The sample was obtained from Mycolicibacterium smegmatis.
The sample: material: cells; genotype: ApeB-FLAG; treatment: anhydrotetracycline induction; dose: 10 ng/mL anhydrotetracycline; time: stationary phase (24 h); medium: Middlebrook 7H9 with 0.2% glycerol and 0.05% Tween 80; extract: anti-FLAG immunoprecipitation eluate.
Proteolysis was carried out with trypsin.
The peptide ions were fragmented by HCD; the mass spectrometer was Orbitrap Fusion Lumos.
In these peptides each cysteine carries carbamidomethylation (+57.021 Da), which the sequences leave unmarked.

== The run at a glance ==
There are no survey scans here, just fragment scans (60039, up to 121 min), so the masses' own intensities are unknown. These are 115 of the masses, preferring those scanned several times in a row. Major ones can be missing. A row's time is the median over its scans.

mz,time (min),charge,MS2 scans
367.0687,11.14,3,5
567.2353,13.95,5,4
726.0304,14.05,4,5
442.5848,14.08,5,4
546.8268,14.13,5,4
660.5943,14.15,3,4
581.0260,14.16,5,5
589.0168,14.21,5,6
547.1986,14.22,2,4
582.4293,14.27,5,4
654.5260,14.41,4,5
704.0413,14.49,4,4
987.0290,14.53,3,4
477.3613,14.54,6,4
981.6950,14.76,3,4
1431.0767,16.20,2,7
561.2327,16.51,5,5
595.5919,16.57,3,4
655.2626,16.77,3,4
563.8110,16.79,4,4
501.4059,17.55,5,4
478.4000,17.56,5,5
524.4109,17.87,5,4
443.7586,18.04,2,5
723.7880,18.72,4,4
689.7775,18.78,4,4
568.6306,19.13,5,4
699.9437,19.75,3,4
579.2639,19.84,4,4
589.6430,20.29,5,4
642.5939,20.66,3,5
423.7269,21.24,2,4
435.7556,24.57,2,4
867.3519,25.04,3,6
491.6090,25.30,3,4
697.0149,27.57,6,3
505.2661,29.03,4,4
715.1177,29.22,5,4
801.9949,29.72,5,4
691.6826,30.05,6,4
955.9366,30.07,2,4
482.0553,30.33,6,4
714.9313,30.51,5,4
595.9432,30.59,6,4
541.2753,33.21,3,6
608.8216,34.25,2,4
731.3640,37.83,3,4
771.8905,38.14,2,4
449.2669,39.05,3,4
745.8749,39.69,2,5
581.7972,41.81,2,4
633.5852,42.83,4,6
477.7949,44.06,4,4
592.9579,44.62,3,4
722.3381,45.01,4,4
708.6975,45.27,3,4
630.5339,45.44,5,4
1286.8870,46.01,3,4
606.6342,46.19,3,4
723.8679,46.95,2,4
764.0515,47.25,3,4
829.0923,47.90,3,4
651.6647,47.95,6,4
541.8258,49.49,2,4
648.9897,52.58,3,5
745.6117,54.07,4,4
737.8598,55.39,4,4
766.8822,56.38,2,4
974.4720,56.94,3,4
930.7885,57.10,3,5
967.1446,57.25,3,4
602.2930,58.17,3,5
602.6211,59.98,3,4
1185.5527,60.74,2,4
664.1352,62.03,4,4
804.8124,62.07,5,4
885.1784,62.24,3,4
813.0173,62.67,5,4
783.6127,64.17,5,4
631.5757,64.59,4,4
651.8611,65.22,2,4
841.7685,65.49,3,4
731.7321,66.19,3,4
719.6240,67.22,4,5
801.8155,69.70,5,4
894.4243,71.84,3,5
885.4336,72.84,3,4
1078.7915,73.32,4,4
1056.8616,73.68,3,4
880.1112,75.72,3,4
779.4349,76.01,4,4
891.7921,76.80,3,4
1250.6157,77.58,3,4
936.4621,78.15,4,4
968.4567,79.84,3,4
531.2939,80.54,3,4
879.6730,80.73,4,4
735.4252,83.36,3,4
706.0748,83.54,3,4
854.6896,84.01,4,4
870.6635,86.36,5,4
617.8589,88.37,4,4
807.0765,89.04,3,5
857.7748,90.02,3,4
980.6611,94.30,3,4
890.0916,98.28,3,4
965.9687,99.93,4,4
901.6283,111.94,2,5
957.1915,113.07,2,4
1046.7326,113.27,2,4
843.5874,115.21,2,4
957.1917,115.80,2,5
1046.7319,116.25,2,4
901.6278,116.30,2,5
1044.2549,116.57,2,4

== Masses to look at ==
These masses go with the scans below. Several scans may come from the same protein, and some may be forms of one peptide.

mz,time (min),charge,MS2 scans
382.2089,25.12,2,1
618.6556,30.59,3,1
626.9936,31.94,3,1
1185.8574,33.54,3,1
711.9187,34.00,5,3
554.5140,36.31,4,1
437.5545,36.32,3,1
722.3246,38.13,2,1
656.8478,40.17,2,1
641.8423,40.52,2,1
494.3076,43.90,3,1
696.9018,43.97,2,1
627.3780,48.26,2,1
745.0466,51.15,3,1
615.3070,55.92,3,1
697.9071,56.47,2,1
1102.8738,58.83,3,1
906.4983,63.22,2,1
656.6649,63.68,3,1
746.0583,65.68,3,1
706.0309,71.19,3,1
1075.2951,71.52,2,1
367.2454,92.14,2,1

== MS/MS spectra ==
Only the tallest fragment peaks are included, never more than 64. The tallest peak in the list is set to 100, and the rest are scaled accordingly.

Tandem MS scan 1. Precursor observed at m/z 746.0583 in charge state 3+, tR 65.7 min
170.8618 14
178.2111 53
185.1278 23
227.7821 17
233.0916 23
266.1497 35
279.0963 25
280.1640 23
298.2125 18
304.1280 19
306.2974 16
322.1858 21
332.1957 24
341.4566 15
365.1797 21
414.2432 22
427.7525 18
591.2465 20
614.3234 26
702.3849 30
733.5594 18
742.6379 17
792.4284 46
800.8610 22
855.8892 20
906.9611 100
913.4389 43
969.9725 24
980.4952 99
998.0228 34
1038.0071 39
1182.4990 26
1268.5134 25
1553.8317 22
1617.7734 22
Best candidate: IAIIDLEGIGDRTFGVEDFR (confidence 60%); else anything else (confidence 40%)
Protein: Diacylglycerol O-acyltransferase (MSMEI_0283, I7G2T9), if the peptide is right
Matched peaks: 185.1278 -> b2 | 298.2125 -> b3 | 322.1858 -> y2 | 913.4389 -> y16^2 | 969.9725 -> y17^2 | 1553.8317 -> b15-18

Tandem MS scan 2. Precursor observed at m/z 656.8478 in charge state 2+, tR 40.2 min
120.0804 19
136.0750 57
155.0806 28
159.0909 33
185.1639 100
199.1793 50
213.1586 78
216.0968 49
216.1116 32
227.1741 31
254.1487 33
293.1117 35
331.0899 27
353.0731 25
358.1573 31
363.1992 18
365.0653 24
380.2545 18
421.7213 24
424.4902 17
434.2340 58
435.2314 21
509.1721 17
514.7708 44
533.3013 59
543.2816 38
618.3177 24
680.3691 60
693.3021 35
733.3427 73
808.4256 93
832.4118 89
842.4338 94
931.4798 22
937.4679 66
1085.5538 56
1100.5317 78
Best candidate: VLYEQFVATSR (confidence 99%)
Protein: Uncharacterized protein (MSMEG_4599, A0R130)
Matched peaks: 120.0804 -> imm(F) | 136.0750 -> imm(Y) | 185.1639 -> a2 | 213.1586 -> b2 | 293.1117 -> internal YE | 363.1992 -> y3 | 434.2340 -> y4 | 533.3013 -> y5 | 680.3691 -> y6 | 808.4256 -> y7 | 937.4679 -> y8 | 1100.5317 -> y9

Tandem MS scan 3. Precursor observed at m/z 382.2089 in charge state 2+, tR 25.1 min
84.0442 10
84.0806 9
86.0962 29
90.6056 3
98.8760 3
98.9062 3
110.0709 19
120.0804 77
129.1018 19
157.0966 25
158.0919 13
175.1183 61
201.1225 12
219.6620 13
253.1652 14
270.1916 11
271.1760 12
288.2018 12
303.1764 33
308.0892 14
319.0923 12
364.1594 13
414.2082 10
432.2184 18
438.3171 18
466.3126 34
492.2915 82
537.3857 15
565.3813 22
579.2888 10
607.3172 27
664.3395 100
Best candidate: VGDGFIR (confidence 90%)
Protein: Sensor histidine kinase PdtaS (pdtaS, A0QTP6)
Matched peaks: 86.0962 -> imm(L/I) | 120.0804 -> imm(F) | 129.1018 -> a2 | 157.0966 -> b2 | 158.0919 -> y1-17 | 175.1183 -> y1 | 271.1760 -> y2-17 | 288.2018 -> y2 | 492.2915 -> y4 | 607.3172 -> y5 | 664.3395 -> y6
Likely interfering peptide: IRPVVFEAGR [z=3] - 270.1916 -> b2 | 303.1764 -> y3 | 432.2184 -> y4 | 466.3126 -> b4 | 565.3813 -> b5 | 579.2888 -> y5

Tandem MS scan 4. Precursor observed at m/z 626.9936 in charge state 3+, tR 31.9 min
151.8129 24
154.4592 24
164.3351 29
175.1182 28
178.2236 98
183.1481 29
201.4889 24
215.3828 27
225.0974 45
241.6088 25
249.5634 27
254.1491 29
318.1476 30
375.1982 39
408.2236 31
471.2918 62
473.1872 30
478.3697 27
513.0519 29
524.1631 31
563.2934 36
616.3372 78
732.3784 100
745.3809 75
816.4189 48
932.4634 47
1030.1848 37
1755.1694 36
Best candidate: SHPLQGTQTLAEGIAAER (confidence 90%)
Protein: Nucleotide-binding protein MSMEG_3079/MSMEI_3001 (MSMEG_3079, A0QWV7)
Matched peaks: 175.1182 -> y1 | 225.0974 -> b2 | 375.1982 -> y3 | 563.2934 -> b5 | 616.3372 -> y6 | 745.3809 -> y7 | 816.4189 -> y8 | 932.4634 -> b9-18

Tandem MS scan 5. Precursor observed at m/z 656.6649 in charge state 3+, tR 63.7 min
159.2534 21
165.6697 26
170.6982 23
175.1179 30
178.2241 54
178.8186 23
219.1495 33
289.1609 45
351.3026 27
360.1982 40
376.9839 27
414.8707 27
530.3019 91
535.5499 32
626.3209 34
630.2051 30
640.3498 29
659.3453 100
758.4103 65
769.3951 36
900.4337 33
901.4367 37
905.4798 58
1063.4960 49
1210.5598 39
Best candidate: SRPLWEMYFVEGLAGGR (confidence 99%)
Protein: Diacylglycerol O-acyltransferase (MSMEI_0283, I7G2T9)
Matched peaks: 175.1179 -> y1 | 289.1609 -> y3 | 360.1982 -> y4 | 530.3019 -> y6 | 640.3498 -> b5 | 659.3453 -> y7 | 758.4103 -> y8 | 769.3951 -> b6 | 900.4337 -> b7 | 901.4367 -> b7 M+1 | 905.4798 -> y9 | 1063.4960 -> b8 | 1210.5598 -> b9

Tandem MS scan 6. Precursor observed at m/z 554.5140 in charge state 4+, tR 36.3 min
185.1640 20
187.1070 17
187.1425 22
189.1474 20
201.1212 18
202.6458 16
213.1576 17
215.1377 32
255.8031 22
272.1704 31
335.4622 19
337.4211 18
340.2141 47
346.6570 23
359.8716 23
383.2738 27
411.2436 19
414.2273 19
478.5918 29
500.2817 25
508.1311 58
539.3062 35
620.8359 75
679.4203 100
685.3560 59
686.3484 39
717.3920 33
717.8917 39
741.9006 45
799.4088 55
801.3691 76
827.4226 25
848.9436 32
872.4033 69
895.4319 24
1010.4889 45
Best candidate: ENCDVDLEYHVRPWQVR (confidence 90%)
Protein: Diacylglycerol O-acyltransferase (MSMEI_0283, I7G2T9)
Matched peaks: 359.8716 -> y8^3 | 414.2273 -> y9^3 | 539.3062 -> y8^2 | 620.8359 -> y9^2 | 685.3560 -> y10^2 | 741.9006 -> y11^2 | 799.4088 -> y12^2 | 848.9436 -> y13^2
Likely interfering peptide: RIIPQALADADVEPR [z=3] - 272.1704 -> y2 | 383.2738 -> b3 | 500.2817 -> y4 | 679.4203 -> b6 | 686.3484 -> y6 | 801.3691 -> y7 | 872.4033 -> y8

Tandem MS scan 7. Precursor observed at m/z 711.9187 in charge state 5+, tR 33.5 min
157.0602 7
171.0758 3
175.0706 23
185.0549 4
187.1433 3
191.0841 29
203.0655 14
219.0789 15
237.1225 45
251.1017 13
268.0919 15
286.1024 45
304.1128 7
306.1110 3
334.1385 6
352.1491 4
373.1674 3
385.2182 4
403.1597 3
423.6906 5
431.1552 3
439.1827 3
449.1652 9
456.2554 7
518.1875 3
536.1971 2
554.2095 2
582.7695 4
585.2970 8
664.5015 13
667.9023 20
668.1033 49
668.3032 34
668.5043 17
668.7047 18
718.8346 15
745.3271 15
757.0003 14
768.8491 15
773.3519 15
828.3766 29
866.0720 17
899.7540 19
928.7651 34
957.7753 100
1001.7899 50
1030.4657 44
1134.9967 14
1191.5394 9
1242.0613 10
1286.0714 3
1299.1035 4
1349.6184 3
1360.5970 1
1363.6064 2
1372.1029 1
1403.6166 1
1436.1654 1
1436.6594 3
Best candidate: DSTYSMSSTLTLTKDEYERHNSYTCEATHK (confidence 99%)
Matched peaks: 175.0706 -> a2 | 185.0549 -> b2-18 | 191.0841 -> internal SM-28 | 203.0655 -> b2 | 219.0789 -> internal SM | 251.1017 -> internal YS | 286.1024 -> b3-18 | 304.1128 -> b3 | 306.1110 -> internal SMS | 334.1385 -> internal STY-18 | 352.1491 -> internal STY | 373.1674 -> y6^2 | 385.2182 -> y3 | 423.6906 -> y7^2 | 439.1827 -> internal STYS | 449.1652 -> b4-18 | 456.2554 -> y4 | 536.1971 -> b5-18 | 554.2095 -> b5 | 585.2970 -> y5 | 745.3271 -> y6 | 757.0003 -> y18^3 | 828.3766 -> y20^3 | 866.0720 -> y21^3 | 899.7540 -> y22^3 | 928.7651 -> y23^3 | 957.7753 -> y24^3 | 1030.4657 -> y26^3 | 1134.9967 -> y18^2 | 1191.5394 -> y19^2 | 1242.0613 -> y20^2 | 1436.1654 -> y24^2 | 1436.6594 -> y24^2 M+1

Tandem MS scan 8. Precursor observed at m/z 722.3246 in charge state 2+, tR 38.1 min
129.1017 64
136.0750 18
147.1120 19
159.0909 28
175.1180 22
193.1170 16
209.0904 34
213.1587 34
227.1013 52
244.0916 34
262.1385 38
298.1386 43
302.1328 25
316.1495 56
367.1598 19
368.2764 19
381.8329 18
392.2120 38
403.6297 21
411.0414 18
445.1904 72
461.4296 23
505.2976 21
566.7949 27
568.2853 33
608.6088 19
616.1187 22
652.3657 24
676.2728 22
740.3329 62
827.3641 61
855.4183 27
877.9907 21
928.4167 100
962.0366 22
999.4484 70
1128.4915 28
Best candidate: (+42.01)-TTAEATSGDYMVR (confidence 99%)
Protein: ABC-type polar-amino-acid transporter (MSMEG_3237, A0QXB2)
Matched peaks: 136.0750 -> imm(Y) | 175.1180 -> y1 | 227.1013 -> b2-18 | 298.1386 -> b3-18 | 302.1328 -> internal TAE | 316.1495 -> b3 | 445.1904 -> b4 | 568.2853 -> y4 | 740.3329 -> y6 | 827.3641 -> y7 | 928.4167 -> y8 | 999.4484 -> y9 | 1128.4915 -> y10

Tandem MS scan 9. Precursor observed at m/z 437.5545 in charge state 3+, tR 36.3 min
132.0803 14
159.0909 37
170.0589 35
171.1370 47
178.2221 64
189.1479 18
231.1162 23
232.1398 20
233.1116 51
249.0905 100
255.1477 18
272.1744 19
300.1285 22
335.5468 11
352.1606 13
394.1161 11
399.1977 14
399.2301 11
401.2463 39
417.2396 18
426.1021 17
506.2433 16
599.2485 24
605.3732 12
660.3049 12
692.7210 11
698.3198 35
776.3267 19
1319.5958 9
Best candidate: WLDVVVHDDGR (confidence 99%)
Protein: Sensor histidine kinase PdtaS (pdtaS, A0QTP6)
Matched peaks: 159.0909 -> imm(W) | 232.1398 -> y2 | 272.1744 -> a2 | 300.1285 -> y5^2 | 352.1606 -> internal VHD | 399.1977 -> y7^2 | 506.2433 -> y9^2 | 599.2485 -> y5 | 698.3198 -> y6

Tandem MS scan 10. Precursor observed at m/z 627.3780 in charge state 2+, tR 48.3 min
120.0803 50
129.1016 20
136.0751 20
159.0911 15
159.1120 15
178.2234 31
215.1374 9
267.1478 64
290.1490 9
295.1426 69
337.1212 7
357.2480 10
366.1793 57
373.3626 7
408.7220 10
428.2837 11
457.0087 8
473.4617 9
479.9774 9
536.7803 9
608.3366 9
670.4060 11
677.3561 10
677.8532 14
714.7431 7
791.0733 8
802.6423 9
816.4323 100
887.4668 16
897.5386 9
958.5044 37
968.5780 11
Best candidate: TALANIIEAPIK (confidence 90%)
Protein: ABC-type polar-amino-acid transporter (MSMEG_3237, A0QXB2)
Matched peaks: 129.1016 -> y1-18 | 357.2480 -> y3 | 428.2837 -> y4 | 670.4060 -> y6 | 897.5386 -> y8 | 968.5780 -> y9
Likely interfering peptide: FFAAPGTWTVR [z=2] - 295.1426 -> b2 | 366.1793 -> b3 | 816.4323 -> y7 | 887.4668 -> y8 | 958.5044 -> y9

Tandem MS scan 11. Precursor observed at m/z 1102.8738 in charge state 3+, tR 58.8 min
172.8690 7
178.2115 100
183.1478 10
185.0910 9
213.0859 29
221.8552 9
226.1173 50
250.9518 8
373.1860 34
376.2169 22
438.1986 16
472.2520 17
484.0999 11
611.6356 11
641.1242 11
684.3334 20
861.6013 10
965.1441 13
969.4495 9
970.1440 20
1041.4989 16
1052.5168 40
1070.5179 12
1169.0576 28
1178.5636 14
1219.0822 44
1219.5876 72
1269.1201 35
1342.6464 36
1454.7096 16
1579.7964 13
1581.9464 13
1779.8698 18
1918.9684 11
Best candidate: VSPDPQFVTMTPIDAETSVLSVEDRTDASAK (confidence 60%); else anything else (confidence 40%)
Protein: Uncharacterized protein (MSMEG_4479, A0R0R3), if the peptide is right
Matched peaks: 376.2169 -> y4 | 1052.5168 -> y20^2 | 1178.5636 -> y11 | 1219.0822 -> y23^2 | 1219.5876 -> y23^2 M+1 | 1454.7096 -> y27^2

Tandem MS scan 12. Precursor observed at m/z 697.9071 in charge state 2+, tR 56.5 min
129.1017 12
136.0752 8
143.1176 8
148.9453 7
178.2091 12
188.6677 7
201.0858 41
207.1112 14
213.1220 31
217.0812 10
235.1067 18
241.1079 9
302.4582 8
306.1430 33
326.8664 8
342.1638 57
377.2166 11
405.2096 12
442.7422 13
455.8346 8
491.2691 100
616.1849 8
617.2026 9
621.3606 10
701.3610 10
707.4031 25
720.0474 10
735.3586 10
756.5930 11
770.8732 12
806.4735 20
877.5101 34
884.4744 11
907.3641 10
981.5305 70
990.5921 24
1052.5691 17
Best candidate: YAAVIAVGYVLGAK (confidence 90%)
Protein: Uncharacterized protein (MSMEG_4479, A0R0R3)
Matched peaks: 129.1017 -> y1-18 | 136.0752 -> imm(Y) | 207.1112 -> a2 | 235.1067 -> b2 | 306.1430 -> b3 | 377.2166 -> a4 | 405.2096 -> b4 | 707.4031 -> y7 | 806.4735 -> y8 | 877.5101 -> y9 | 990.5921 -> y10

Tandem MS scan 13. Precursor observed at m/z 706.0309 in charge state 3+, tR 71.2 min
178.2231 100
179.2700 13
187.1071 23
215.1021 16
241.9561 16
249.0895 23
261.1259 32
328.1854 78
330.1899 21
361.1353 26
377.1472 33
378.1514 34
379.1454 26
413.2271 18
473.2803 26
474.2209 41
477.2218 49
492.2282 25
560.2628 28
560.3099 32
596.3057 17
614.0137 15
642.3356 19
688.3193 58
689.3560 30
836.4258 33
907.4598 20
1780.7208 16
Best candidate: LAGPDDLPVVTMAFESGAIGR (confidence 90%)
Protein: Sensor histidine kinase PdtaS (pdtaS, A0QTP6)
Matched peaks: 473.2803 -> y5 | 560.3099 -> y6 | 689.3560 -> y7 | 836.4258 -> y8 | 907.4598 -> y9

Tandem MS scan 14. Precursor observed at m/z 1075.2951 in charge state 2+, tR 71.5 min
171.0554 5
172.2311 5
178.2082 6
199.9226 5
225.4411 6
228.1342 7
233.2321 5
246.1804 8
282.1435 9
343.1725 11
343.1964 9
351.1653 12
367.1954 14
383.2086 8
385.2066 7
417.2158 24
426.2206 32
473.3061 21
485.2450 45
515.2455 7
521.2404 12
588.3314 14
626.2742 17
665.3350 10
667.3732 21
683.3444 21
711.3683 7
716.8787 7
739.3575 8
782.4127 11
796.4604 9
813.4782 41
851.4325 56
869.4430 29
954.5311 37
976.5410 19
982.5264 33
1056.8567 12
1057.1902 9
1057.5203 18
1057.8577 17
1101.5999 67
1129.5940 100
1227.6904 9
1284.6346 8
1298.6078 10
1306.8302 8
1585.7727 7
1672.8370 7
Best candidate: no confident match

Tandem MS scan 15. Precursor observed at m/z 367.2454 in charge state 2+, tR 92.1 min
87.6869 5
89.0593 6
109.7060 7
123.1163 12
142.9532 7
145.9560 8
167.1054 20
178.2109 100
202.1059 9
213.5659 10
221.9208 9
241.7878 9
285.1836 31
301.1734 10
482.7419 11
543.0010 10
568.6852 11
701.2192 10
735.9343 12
Best candidate: none found

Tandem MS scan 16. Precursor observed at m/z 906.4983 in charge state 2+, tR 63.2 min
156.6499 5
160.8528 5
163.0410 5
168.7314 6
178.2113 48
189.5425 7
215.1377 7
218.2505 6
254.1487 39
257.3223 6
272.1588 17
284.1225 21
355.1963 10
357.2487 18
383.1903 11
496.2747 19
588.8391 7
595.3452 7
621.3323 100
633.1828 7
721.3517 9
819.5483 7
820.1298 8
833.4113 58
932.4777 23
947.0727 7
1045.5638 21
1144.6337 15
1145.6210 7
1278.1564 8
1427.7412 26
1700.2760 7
Best candidate: LTGLPDAVLVPDPTTFR (confidence 99%)
Protein: L-glutamine synthetase (MSMEI_5228, I7G7H0)
Matched peaks: 215.1377 -> b2 | 254.1487 -> b3-18 | 272.1588 -> b3 | 284.1225 -> internal PDA | 383.1903 -> internal GLPD | 496.2747 -> internal PDAVL | 595.3452 -> internal PDAVLV | 621.3323 -> y5 | 833.4113 -> y7 | 932.4777 -> y8 | 1045.5638 -> y9 | 1144.6337 -> y10 | 1427.7412 -> y13

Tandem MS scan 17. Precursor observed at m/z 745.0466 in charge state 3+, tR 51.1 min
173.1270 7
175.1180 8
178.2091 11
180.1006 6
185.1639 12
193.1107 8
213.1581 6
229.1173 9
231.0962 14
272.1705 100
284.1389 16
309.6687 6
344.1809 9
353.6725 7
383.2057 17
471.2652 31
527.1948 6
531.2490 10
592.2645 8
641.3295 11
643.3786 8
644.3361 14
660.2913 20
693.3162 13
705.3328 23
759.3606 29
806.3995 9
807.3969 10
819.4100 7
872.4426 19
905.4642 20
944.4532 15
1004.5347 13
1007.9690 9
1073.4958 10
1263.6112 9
Best candidate: EVADKLVFMDGGVIVESGDPR (confidence 90%)
Protein: ABC-type polar-amino-acid transporter (MSMEG_3237, A0QXB2)
Matched peaks: 175.1180 -> y1 | 229.1173 -> b2 | 272.1705 -> y2 | 531.2490 -> y5 | 660.2913 -> y6 | 759.3606 -> y7 | 872.4426 -> y8

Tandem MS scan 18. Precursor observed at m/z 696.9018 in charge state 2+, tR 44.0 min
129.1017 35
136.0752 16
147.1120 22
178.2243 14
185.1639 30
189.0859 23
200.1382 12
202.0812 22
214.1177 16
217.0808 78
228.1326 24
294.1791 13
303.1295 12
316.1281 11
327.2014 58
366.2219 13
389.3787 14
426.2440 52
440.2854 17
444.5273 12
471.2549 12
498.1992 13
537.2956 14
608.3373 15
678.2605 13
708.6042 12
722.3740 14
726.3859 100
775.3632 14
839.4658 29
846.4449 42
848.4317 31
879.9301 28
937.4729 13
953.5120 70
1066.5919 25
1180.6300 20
Best candidate: VLNLNISNVPGPR (confidence 99%)
Protein: Diacylglycerol O-acyltransferase (MSMEI_0283, I7G2T9)
Matched peaks: 185.1639 -> a2 | 200.1382 -> internal LN-28 | 202.0812 -> internal SN | 214.1177 -> internal NV | 228.1326 -> internal LN | 327.2014 -> b3 | 426.2440 -> y4 | 440.2854 -> b4 | 537.2956 -> b5-17 | 726.3859 -> y7 | 839.4658 -> y8 | 953.5120 -> y9 | 1066.5919 -> y10 | 1180.6300 -> y11

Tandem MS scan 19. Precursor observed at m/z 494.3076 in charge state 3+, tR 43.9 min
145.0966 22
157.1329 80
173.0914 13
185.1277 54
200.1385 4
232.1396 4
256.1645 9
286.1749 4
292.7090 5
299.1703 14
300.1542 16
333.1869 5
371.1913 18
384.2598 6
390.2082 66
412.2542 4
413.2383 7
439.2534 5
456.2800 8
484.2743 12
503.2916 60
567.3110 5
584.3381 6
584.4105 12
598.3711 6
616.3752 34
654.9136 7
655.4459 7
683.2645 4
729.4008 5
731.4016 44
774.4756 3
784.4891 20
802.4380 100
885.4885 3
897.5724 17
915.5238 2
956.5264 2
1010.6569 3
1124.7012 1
Compared with scan 10, this peptide measures about 227.16 Da heavier. Moved by the same mass: that scan's y3 to 584.4105 (y5 here), y4 to 655.4459 (y6 here), y6 to 897.5724 (y8 here), y8 to 1124.7012 (y10 here).
Best candidate: TALANIIEAPIKVK (confidence 99%)
Protein: ABC-type polar-amino-acid transporter (MSMEG_3237, A0QXB2)
Matched peaks: 145.0966 -> a2 | 173.0914 -> b2 | 286.1749 -> b3 | 292.7090 -> y5^2 | 567.3110 -> b6-17 | 584.3381 -> b6 | 584.4105 -> y5 | 598.3711 -> y11^2 | 654.9136 -> y12^2 | 655.4459 -> y6 | 784.4891 -> y7 | 897.5724 -> y8 | 1010.6569 -> y9 | 1124.7012 -> y10
Likely interfering peptide: ALADLLGTGR [z=2] - 185.1277 -> b2 | 232.1396 -> y2 | 256.1645 -> b3 | 333.1869 -> y3 | 371.1913 -> b4 | 390.2082 -> y4 | 484.2743 -> b5 | 503.2916 -> y5 | 616.3752 -> y6 | 731.4016 -> y7 | 802.4380 -> y8 | 915.5238 -> y9

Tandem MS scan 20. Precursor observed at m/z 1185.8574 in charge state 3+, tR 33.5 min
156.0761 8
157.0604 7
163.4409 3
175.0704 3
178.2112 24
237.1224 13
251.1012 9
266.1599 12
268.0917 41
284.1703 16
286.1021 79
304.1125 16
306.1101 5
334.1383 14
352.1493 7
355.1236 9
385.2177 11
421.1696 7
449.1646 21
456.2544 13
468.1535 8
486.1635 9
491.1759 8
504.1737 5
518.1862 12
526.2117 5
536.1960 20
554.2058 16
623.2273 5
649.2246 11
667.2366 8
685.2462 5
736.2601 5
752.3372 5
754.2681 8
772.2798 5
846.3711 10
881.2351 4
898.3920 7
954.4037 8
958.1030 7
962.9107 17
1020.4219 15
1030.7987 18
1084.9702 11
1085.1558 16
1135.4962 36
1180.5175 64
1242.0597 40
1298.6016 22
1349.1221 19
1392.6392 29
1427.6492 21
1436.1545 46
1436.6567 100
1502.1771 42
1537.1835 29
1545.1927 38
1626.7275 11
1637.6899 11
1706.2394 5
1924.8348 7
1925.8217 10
The same neutral mass as scan 7, at another charge and at about the same time. The peaks in common include scan 7's b3, b5, y3, y4, y20^2 and y24^2.
Best candidate: DSTYSMSSTLTLTKDEYERHNSYTCEATHK (confidence 99%)
Matched peaks: 175.0704 -> a2 | 251.1012 -> internal YS | 266.1599 -> y2-18 | 284.1703 -> y2 | 286.1021 -> b3-18 | 304.1125 -> b3 | 306.1101 -> internal SMS | 334.1383 -> internal STY-18 | 352.1493 -> internal STY | 385.2177 -> y3 | 449.1646 -> b4-18 | 456.2544 -> y4 | 526.2117 -> a5 | 536.1960 -> b5-18 | 554.2058 -> b5 | 667.2366 -> b6-18 | 685.2462 -> b6 | 752.3372 -> y12^2 | 754.2681 -> b7-18 | 772.2798 -> b7 | 846.3711 -> y7 | 898.3920 -> y14^2 | 954.4037 -> y15-17^2 | 962.9107 -> y15^2 | 1020.4219 -> y16^2 | 1242.0597 -> y20^2 | 1298.6016 -> y21^2 | 1349.1221 -> y22^2 | 1392.6392 -> y23^2 | 1427.6492 -> y24-17^2 | 1436.1545 -> y24^2 | 1436.6567 -> y24^2 M+1 | 1545.1927 -> y26^2 | 1626.7275 -> y27^2

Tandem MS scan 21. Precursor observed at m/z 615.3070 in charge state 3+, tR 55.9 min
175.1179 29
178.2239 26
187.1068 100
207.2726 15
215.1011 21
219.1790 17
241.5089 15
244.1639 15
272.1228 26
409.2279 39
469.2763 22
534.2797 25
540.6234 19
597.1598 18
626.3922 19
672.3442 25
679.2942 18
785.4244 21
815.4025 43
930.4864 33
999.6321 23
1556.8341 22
Best candidate: DVGMVFQHFNLFPHR (confidence 90%)
Protein: ABC-type polar-amino-acid transporter (MSMEG_3237, A0QXB2)
Matched peaks: 175.1179 -> y1 | 187.1068 -> a2 | 215.1011 -> b2 | 272.1228 -> b3 | 409.2279 -> y3 | 534.2797 -> y8^2 | 815.4025 -> y13^2 | 930.4864 -> y7

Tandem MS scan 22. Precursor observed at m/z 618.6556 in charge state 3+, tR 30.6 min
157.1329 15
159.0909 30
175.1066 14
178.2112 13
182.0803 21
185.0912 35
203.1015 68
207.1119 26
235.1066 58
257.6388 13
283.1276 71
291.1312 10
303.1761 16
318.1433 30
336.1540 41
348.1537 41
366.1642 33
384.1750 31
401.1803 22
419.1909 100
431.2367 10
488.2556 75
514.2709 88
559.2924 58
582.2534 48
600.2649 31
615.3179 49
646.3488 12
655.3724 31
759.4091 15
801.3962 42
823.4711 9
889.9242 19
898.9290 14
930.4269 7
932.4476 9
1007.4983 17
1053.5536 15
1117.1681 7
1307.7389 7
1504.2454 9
Best candidate: AIDKNIPATEWTPNQR (confidence 90%)
Protein: Uncharacterized protein (MSMEG_4599, A0R130)
Matched peaks: 157.1329 -> a2 | 159.0909 -> imm(W) | 257.6388 -> y4^2 | 303.1761 -> y2 | 514.2709 -> y4 | 615.3179 -> y5 | 655.3724 -> b6 | 801.3962 -> y6 | 823.4711 -> b8 | 1053.5536 -> b10
Likely interfering peptide: KVLICGYGDVGKGCAESLAGQGAR [z=4] - 431.2367 -> y4 | 488.2556 -> y5 | 559.2924 -> y6 | 759.4091 -> y8

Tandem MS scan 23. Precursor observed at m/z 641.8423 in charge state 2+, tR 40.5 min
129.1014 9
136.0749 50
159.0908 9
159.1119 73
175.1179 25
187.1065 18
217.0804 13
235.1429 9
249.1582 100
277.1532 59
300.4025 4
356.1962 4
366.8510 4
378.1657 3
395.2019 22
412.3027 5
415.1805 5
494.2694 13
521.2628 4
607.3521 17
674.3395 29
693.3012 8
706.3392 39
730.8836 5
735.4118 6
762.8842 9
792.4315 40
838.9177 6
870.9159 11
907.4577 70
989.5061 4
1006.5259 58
Best candidate: LYVDGQLVGYR (confidence 99%)
Protein: ABC-type polar-amino-acid transporter (MSMEG_3237, A0QXB2)
Matched peaks: 136.0749 -> imm(Y) | 175.1179 -> y1 | 249.1582 -> a2 | 277.1532 -> b2 | 378.1657 -> internal YVD | 395.2019 -> y3 | 494.2694 -> y4 | 607.3521 -> y5 | 735.4118 -> y6 | 792.4315 -> y7 | 907.4577 -> y8 | 989.5061 -> y9-17 | 1006.5259 -> y9

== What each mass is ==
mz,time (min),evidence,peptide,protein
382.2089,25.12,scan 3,VGDGFIR,pdtaS
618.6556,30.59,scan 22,AIDKNIPATEWTPNQR,Uncharacterized protein (A0R130)
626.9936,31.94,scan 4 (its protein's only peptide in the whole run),SHPLQGTQTLAEGIAAER,MSMEG_3079 (rests on one peptide)
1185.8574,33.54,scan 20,DSTYSMSSTLTLTKDEYERHNSYTCEATHK,-
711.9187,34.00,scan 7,DSTYSMSSTLTLTKDEYERHNSYTCEATHK,-
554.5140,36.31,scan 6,ENCDVDLEYHVRPWQVR,Diacylglycerol O-acyltransferase (I7G2T9)
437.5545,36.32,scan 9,WLDVVVHDDGR,pdtaS
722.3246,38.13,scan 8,(+42.01)-TTAEATSGDYMVR,ABC-type polar-amino-acid transporter (A0QXB2)
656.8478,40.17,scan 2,VLYEQFVATSR,Uncharacterized protein (A0R130)
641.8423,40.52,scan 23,LYVDGQLVGYR,ABC-type polar-amino-acid transporter (A0QXB2)
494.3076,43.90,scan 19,TALANIIEAPIKVK,ABC-type polar-amino-acid transporter (A0QXB2)
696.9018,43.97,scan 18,VLNLNISNVPGPR,Diacylglycerol O-acyltransferase (I7G2T9)
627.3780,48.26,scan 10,TALANIIEAPIK,ABC-type polar-amino-acid transporter (A0QXB2)
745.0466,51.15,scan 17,EVADKLVFMDGGVIVESGDPR,ABC-type polar-amino-acid transporter (A0QXB2)
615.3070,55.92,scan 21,DVGMVFQHFNLFPHR,ABC-type polar-amino-acid transporter (A0QXB2)
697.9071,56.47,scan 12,YAAVIAVGYVLGAK,Uncharacterized protein (A0R0R3)
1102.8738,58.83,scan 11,VSPDPQFVTMTPIDAETSVLSVEDRTDASAK (uncertain),"Uncharacterized protein (A0R0R3), if the peptide is right"
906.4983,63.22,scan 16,LTGLPDAVLVPDPTTFR,L-glutamine synthetase (I7G7H0)
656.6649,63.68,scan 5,SRPLWEMYFVEGLAGGR,Diacylglycerol O-acyltransferase (I7G2T9)
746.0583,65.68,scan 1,IAIIDLEGIGDRTFGVEDFR (uncertain),"Diacylglycerol O-acyltransferase (I7G2T9), if the peptide is right"
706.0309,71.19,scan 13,LAGPDDLPVVTMAFESGAIGR,pdtaS
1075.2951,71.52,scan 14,not assigned,-
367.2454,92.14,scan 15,not assigned,-

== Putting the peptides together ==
- Scans 2 and 22: 2 peptides of Uncharacterized protein (MSMEG_4599, A0R130). These scans cover residues 123-133 and 225-240 of its 316 residues.
- Scans 3, 9 and 13: 3 peptides of Sensor histidine kinase PdtaS (pdtaS, A0QTP6). These scans cover residues 74-94, 176-182 and 432-442 of its 499 residues.
- Scans 5, 6 and 18: 3 peptides of Diacylglycerol O-acyltransferase (MSMEI_0283, I7G2T9). These scans cover residues 76-92, 115-131 and 377-389 of its 472 residues. Scan 1 may belong here too.
- Scans 8, 10, 17, 19, 21 and 23: 6 peptides of ABC-type polar-amino-acid transporter (MSMEG_3237, A0QXB2). These scans cover residues 2-14, 69-79, 99-127 and 222-242 of its 261 residues.